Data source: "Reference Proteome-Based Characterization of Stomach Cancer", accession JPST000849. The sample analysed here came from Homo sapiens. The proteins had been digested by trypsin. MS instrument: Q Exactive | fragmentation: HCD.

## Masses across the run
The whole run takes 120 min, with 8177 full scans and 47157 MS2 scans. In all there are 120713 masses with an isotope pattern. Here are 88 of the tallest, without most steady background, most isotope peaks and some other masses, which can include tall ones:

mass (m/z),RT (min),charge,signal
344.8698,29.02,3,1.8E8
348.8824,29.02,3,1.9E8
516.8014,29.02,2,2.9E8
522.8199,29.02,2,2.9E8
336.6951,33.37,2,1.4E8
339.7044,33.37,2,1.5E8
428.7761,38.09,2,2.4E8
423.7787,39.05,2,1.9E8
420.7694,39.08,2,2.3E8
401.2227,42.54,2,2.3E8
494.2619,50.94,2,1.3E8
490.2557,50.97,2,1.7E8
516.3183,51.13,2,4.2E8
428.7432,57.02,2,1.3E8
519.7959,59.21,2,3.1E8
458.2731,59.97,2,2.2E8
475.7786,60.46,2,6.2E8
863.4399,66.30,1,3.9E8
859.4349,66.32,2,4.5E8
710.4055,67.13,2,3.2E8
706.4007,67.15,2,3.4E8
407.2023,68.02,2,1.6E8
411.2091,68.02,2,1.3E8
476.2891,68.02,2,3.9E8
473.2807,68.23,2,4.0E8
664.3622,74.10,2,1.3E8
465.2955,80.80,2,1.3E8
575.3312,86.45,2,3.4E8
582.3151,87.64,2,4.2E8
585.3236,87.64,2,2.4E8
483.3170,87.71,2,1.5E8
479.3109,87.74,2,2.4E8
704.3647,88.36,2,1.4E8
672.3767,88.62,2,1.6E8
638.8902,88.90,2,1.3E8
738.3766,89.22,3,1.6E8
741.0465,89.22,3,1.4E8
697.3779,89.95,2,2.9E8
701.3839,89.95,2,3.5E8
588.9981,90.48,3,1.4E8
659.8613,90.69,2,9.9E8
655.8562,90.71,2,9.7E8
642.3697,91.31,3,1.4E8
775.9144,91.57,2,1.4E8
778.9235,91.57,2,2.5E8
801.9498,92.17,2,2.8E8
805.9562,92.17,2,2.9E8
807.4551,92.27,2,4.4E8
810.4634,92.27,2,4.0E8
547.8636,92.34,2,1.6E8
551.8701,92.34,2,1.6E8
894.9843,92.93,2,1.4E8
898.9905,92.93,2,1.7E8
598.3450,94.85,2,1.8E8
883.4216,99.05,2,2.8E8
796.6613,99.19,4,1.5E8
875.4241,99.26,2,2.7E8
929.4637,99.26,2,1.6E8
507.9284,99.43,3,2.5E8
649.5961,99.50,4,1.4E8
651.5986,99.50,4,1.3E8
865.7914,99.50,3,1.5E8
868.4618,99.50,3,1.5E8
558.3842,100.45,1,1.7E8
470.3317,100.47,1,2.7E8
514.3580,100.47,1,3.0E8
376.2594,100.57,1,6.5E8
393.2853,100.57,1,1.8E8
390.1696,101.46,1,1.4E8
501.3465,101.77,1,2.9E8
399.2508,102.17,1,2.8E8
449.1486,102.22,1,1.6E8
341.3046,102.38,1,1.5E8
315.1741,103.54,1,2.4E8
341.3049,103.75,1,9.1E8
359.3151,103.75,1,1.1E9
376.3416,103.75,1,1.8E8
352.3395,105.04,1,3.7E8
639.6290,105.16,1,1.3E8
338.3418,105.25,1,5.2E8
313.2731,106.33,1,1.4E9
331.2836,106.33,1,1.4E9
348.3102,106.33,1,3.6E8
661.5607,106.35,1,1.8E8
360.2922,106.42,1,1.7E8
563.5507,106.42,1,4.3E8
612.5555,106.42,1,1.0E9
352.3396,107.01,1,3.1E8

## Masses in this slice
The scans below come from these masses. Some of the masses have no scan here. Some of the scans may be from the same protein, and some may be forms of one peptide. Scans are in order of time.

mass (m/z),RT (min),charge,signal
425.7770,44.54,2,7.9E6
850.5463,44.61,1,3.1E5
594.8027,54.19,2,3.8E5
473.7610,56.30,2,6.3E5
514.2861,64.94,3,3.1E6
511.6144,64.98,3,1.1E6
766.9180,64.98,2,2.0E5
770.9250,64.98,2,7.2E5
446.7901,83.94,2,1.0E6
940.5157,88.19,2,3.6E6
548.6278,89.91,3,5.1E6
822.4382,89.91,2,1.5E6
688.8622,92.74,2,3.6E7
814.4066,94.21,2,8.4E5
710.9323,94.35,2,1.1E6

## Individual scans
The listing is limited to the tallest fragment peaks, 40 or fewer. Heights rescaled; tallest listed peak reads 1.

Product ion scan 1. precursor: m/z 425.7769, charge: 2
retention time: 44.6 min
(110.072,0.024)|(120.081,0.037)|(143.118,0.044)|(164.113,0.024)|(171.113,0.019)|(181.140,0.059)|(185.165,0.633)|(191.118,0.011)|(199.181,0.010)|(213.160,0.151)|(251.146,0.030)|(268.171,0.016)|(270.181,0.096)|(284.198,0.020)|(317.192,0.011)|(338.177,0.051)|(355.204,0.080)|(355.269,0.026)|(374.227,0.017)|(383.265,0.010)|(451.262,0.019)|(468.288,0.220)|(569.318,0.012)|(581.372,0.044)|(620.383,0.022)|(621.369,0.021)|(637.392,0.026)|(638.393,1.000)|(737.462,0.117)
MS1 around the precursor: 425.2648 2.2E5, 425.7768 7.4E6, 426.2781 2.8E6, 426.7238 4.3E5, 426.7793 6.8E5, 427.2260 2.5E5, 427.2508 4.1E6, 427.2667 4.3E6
Call: LVGIISSR(+6.02)
Est. probability: 0.99
From: Inosine-5'-monophosphate dehydrogenase 2 (IMPDH2, P12268)
Annotation: {"GI-CO internal": 143.12, "y1-NH3": 164.11, "GI internal": 171.11, "y1": 181.14, "a2": 185.17, "b2": 213.16, "y2-NH3": 251.15, "y2": 268.17, "b3": 270.18, "GII internal": 284.20, "y3-NH3": 338.18, "y3": 355.20, "a4": 355.27, "b4": 383.27, "y4-NH3": 451.26, "y4": 468.29, "y5": 581.37, "y6-H2O": 620.38, "y6-NH3": 621.37, "y6": 638.39, "y7": 737.46}

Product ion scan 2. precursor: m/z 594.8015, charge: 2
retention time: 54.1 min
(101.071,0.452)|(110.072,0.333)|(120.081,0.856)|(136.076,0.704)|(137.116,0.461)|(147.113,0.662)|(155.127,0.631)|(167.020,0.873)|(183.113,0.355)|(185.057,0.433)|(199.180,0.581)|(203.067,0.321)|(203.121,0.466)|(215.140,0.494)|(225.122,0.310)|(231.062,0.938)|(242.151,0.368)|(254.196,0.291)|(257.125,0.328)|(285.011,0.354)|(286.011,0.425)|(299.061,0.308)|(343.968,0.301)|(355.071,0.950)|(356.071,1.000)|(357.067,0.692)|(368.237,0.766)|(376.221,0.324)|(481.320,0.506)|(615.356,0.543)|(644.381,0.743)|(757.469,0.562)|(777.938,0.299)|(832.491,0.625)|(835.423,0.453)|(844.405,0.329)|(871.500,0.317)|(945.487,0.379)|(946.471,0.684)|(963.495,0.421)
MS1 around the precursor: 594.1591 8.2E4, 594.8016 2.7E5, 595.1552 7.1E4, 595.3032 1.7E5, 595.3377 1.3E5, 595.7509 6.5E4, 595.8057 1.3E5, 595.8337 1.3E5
Call: DDSNLYINVK(+8.01)
Est. probability: 0.99
From: C-1-tetrahydrofolate synthase, cytoplasmic (MTHFD1, P11586)
Annotation: {"immonium Y": 136.08, "y1-H2O": 137.12, "y1": 155.13, "a2": 203.07, "b2": 231.06, "y2": 254.20, "y3": 368.24, "y4": 481.32, "y5": 644.38, "y6": 757.47, "y7": 871.50}

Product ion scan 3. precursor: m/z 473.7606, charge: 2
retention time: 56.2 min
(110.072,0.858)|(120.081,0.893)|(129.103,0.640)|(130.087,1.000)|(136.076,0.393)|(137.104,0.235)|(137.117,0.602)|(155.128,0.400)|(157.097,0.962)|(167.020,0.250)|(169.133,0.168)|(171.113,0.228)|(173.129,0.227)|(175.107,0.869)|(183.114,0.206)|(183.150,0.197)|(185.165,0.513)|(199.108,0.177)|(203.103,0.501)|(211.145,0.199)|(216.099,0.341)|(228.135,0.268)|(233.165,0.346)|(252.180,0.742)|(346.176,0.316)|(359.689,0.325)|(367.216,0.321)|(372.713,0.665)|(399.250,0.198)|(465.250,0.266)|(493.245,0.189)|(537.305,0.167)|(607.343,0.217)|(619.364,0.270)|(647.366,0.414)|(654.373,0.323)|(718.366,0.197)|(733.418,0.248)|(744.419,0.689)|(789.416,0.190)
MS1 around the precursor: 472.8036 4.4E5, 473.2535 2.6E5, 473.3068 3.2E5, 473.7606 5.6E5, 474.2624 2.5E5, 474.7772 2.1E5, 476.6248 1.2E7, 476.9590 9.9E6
Call: TTPTFFPK(+8.01)
Est. probability: 0.99
From: Lysosomal alpha-glucosidase (GAA, P10253)
Annotation: {"immonium F": 120.08, "y1-H2O": 137.12, "y1": 155.13, "a2": 175.11, "b2": 203.10, "y2": 252.18, "PTF internal": 346.18, "y6^2": 372.71, "y3": 399.25, "precursor-NH3^2": 465.25, "PTFF internal": 493.25, "y5": 647.37, "y6": 744.42}

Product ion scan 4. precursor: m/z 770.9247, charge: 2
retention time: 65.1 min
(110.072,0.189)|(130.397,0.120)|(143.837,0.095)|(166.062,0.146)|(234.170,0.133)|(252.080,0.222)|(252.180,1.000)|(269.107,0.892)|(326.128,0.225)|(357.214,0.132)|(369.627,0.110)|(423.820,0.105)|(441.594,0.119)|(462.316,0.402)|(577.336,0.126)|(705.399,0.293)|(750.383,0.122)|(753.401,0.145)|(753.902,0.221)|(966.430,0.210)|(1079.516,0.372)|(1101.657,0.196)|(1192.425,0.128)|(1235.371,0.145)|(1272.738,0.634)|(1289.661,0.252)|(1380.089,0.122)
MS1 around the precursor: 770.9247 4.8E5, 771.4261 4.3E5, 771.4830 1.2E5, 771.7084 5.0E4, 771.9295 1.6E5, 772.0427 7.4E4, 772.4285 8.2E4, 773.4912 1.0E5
Call: MHGGGPTVTAGLPLPK(+8.01)
Est. probability: 0.90
From: C-1-tetrahydrofolate synthase, cytoplasmic (MTHFD1, P11586)
Annotation: {"immonium H": 110.07, "y2-H2O": 234.17, "y2": 252.18, "b2": 269.11, "b3": 326.13, "y4": 462.32, "y15^2": 705.40, "b11": 966.43, "b12": 1079.52, "y11": 1101.66, "y14": 1272.74, "b14": 1289.66}

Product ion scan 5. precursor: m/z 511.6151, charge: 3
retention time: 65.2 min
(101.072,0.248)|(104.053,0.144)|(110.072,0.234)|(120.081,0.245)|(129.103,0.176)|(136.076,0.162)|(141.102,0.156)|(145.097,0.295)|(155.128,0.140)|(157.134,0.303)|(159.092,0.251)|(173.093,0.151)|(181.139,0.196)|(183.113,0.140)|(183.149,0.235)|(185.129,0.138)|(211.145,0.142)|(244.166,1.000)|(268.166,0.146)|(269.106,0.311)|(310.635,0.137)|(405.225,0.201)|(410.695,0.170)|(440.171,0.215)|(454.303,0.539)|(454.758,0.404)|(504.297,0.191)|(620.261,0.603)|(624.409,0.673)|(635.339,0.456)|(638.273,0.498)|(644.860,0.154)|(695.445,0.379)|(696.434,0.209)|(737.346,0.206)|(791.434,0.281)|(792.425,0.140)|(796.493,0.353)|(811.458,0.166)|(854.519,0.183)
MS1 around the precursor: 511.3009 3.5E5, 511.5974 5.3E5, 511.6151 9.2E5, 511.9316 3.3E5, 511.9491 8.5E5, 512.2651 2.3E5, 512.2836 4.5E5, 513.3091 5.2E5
Against scan 4, this peptide measures about 8.01 Da lighter. Recurring here: scan 4's b2. Shifted by that mass: scan 4's y2 to 244.17, y4 to 454.30.
Call: MHGGGPTVTAGLPLPK
Est. probability: 0.99
From: C-1-tetrahydrofolate synthase, cytoplasmic (MTHFD1, P11586)
Annotation: {"immonium M": 104.05, "immonium H": 110.07, "y1-H2O": 129.10, "TA-CO internal": 145.10, "TA internal": 173.09, "LP-CO internal": 183.15, "LP internal": 211.15, "y2": 244.17, "GLP internal": 268.17, "b2": 269.11, "b7-H2O^2": 310.64, "b9-H2O^2": 410.70, "b5": 440.17, "y4": 454.30, "b7-H2O": 620.26, "y6": 624.41, "b7": 638.27, "y7": 695.45, "b8": 737.35, "y8": 796.49}

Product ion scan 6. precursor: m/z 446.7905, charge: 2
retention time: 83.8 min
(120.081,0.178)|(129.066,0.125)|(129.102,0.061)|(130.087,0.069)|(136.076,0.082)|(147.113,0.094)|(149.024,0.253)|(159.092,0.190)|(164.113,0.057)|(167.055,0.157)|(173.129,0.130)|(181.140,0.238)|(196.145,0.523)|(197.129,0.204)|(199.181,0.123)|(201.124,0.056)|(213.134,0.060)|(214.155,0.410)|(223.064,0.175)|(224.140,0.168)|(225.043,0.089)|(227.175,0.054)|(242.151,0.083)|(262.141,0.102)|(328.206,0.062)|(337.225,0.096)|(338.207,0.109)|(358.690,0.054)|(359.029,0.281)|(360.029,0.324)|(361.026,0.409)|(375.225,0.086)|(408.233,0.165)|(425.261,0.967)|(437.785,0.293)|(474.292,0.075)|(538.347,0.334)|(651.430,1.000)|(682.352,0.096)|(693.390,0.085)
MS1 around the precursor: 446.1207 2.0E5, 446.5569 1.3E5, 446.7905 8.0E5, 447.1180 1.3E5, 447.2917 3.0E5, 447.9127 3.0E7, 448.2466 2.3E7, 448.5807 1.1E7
Call: QLILLHR
Est. probability: 0.85
Alternative assignments: anything else (confidence 0.15)
From: Patatin-like phospholipase domain-containing protein 7 (PNPLA7, Q6ZV29)
Annotation: {"LI-CO internal": 199.18, "a2": 214.16, "b2-H2O": 224.14, "LI internal": 227.18, "b2": 242.15, "b3-H2O": 337.23, "b3-NH3": 338.21, "y3-NH3": 408.23, "y3": 425.26, "precursor-H2O^2": 437.79, "y4": 538.35, "y5": 651.43}

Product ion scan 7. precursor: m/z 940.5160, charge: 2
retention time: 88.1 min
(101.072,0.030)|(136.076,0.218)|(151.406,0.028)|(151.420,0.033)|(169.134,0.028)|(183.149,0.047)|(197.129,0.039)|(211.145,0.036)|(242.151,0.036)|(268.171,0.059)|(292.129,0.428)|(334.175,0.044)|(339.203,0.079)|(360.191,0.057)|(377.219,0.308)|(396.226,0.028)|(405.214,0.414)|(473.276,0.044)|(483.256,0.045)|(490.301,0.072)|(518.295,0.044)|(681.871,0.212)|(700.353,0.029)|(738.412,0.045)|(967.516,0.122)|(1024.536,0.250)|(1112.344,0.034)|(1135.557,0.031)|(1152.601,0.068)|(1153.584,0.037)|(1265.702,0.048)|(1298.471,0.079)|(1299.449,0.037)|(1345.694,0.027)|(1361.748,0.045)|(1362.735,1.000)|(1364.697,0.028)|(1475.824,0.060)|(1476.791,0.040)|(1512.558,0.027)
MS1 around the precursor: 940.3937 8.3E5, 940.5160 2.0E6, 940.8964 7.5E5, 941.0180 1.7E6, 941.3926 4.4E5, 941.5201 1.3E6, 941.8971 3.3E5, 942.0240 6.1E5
Call: AGYIIPLQGPGLTTTESR(+6.02)
Est. probability: 0.99
From: Lysosomal alpha-glucosidase (GAA, P10253)
Annotation: {"a2": 101.07, "immonium Y": 136.08, "IP-CO internal": 183.15, "IP internal": 211.15, "LQ internal": 242.15, "y2": 268.17, "b3": 292.13, "GYI internal": 334.18, "PLQ internal": 339.20, "a4": 377.22, "PLQG internal": 396.23, "b4": 405.21, "a5": 490.30, "b5": 518.30, "y13^2": 681.87, "y6": 700.35, "y14^2": 738.41, "y9": 967.52, "y10": 1024.54, "y11": 1152.60, "y13-NH3": 1345.69, "y13": 1362.74, "y14": 1475.82}

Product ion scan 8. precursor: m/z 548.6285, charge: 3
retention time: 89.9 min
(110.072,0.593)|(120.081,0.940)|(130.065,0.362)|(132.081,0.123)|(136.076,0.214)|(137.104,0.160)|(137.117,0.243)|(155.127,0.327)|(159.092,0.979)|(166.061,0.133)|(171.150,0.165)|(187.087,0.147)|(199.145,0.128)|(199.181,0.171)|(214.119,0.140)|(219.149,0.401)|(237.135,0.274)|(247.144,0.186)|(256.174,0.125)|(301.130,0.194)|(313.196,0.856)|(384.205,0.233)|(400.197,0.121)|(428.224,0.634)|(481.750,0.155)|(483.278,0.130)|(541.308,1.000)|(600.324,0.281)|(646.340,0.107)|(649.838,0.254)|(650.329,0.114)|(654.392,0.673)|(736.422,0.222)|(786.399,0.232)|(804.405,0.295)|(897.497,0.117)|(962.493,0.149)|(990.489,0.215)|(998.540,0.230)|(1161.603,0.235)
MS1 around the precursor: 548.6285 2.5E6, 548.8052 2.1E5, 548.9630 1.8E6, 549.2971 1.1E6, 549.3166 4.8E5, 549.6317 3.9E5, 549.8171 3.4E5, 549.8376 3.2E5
Call: VFVHYTGWLLDGTK(+8.01)
Est. probability: 0.99
From: Peptidyl-prolyl cis-trans isomerase FKBP4 (FKBP4, Q02790)
Annotation: {"immonium H": 110.07, "immonium F": 120.08, "immonium Y": 136.08, "y1-H2O": 137.12, "y1": 155.13, "immonium W": 159.09, "a2": 219.15, "VH internal": 237.14, "b2": 247.14, "y2": 256.17, "HY internal": 301.13, "y3": 313.20, "FVH internal": 384.21, "VHY internal": 400.20, "y4": 428.22, "b4": 483.28, "y5": 541.31, "b5": 646.34, "y11^2": 649.84, "y6": 654.39, "b7-H2O": 786.40, "b7": 804.41, "y8": 897.50, "a8": 962.49, "b8": 990.49, "y9": 998.54, "y10": 1161.60}

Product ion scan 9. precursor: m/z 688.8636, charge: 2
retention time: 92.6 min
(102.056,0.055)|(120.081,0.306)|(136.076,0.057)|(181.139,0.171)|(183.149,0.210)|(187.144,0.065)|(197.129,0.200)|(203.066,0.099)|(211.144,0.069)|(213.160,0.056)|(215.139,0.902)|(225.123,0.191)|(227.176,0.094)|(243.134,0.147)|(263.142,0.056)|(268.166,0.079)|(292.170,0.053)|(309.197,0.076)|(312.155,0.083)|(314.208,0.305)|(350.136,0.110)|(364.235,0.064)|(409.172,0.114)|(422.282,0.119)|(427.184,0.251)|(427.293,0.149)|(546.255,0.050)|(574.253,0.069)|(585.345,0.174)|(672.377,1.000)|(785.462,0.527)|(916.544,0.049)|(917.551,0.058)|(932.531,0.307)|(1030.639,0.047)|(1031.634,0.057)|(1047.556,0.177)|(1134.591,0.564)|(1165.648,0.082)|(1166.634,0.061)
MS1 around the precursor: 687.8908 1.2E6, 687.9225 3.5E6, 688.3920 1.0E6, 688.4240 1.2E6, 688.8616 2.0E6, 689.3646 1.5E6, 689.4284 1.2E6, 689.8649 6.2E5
Call: ELSDFISYLQR(+6.02)
Est. probability: 0.99
From: Protein disulfide-isomerase A3 (PDIA3, P30101)
Annotation: {"a1": 102.06, "immonium F": 120.08, "immonium Y": 136.08, "y1": 181.14, "SD internal": 203.07, "a2": 215.14, "b2-H2O": 225.12, "b2": 243.13, "y2-NH3": 292.17, "y2": 309.20, "b3-H2O": 312.16, "SDF internal": 350.14, "y3": 422.28, "b4-H2O": 427.18, "b5-H2O": 574.25, "y4": 585.35, "y5": 672.38, "y6": 785.46, "y7": 932.53, "y8": 1047.56, "y9": 1134.59}

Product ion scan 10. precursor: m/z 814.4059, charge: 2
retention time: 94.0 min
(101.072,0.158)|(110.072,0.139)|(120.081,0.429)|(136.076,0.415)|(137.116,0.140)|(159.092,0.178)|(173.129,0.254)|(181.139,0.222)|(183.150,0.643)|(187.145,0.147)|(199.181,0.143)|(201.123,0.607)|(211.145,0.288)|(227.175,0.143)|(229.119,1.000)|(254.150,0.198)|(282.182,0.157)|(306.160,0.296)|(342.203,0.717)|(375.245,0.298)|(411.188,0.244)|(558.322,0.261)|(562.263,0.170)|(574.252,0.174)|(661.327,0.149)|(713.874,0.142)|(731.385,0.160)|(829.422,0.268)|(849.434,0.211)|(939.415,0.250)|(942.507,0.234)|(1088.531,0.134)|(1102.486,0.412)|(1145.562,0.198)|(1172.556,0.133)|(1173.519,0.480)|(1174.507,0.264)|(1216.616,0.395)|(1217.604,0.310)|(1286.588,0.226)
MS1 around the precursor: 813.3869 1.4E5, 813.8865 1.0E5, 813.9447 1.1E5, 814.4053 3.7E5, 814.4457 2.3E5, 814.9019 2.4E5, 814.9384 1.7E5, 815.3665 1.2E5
Call: DLLIAYYDVDYEK(+8.01)
Est. probability: 0.99
From: Protein disulfide-isomerase A3 (PDIA3, P30101)
Annotation: {"immonium Y": 136.08, "y1-H2O": 137.12, "a2": 201.12, "b2": 229.12, "b3": 342.20, "y4": 562.26, "y5": 661.33, "y7": 939.42, "y8": 1102.49, "y9": 1173.52, "y10": 1286.59}

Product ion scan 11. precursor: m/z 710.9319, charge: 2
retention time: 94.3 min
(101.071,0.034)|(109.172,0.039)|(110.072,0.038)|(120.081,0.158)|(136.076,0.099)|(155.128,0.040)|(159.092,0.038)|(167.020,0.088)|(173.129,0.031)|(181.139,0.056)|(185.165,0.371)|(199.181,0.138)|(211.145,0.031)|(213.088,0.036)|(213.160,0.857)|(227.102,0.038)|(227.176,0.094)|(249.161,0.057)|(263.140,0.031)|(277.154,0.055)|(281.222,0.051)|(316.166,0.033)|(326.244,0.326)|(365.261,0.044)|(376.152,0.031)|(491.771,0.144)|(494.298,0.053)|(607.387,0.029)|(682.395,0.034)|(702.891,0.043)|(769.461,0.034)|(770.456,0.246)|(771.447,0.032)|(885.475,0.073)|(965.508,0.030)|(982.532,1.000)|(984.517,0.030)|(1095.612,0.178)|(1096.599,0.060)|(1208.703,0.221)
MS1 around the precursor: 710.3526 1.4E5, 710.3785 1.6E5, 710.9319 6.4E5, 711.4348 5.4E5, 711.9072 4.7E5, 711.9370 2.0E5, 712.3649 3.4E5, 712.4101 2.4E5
Call: IVILPDYLEIAR(+6.02)
Est. probability: 0.99
From: Ubiquitin carboxyl-terminal hydrolase 5 (USP5, P45974)
Annotation: {"immonium Y": 136.08, "y1": 181.14, "a2": 185.17, "IL-CO internal": 199.18, "LP internal": 211.15, "PD internal": 213.09, "b2": 213.16, "IL internal": 227.18, "YL-CO internal": 249.16, "YL internal": 277.15, "b3": 326.24, "y3": 365.26, "PDY internal": 376.15, "y8^2": 491.77, "y4": 494.30, "y5": 607.39, "y6": 770.46, "y7": 885.48, "y8-NH3": 965.51, "y8": 982.53, "y9": 1095.61, "y10": 1208.70}

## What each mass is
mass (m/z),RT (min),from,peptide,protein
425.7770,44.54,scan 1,LVGIISSR(+6.02),IMPDH2
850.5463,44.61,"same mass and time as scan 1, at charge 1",LVGIISSR(+6.02),IMPDH2
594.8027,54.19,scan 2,DDSNLYINVK(+8.01),MTHFD1
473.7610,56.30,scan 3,TTPTFFPK(+8.01),GAA
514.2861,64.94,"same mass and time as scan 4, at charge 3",MHGGGPTVTAGLPLPK(+8.01),MTHFD1
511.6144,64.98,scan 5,MHGGGPTVTAGLPLPK,MTHFD1
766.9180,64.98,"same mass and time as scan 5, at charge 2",MHGGGPTVTAGLPLPK,MTHFD1
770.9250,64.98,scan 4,MHGGGPTVTAGLPLPK(+8.01),MTHFD1
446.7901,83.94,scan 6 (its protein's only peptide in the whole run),QLILLHR,PNPLA7 (rests on one peptide)
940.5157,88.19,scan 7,AGYIIPLQGPGLTTTESR(+6.02),GAA
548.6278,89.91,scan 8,VFVHYTGWLLDGTK(+8.01),FKBP4
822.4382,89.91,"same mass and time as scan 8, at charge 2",VFVHYTGWLLDGTK(+8.01),FKBP4
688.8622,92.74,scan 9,ELSDFISYLQR(+6.02),PDIA3
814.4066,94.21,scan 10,DLLIAYYDVDYEK(+8.01),PDIA3
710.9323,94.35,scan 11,IVILPDYLEIAR(+6.02),USP5

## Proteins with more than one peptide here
- Scans 2, 4 and 5: 2 peptides of C-1-tetrahydrofolate synthase, cytoplasmic (MTHFD1, P11586). These scans cover residues 47-56 and 706-721 of its 935 residues.
- Scans 3 and 7: 2 peptides of Lysosomal alpha-glucosidase (GAA, P10253). These scans cover residues 155-162 and 820-837 of its 952 residues.
- Scans 9 and 10: 2 peptides of Protein disulfide-isomerase A3 (PDIA3, P30101). These scans cover residues 259-271 and 472-482 of its 505 residues.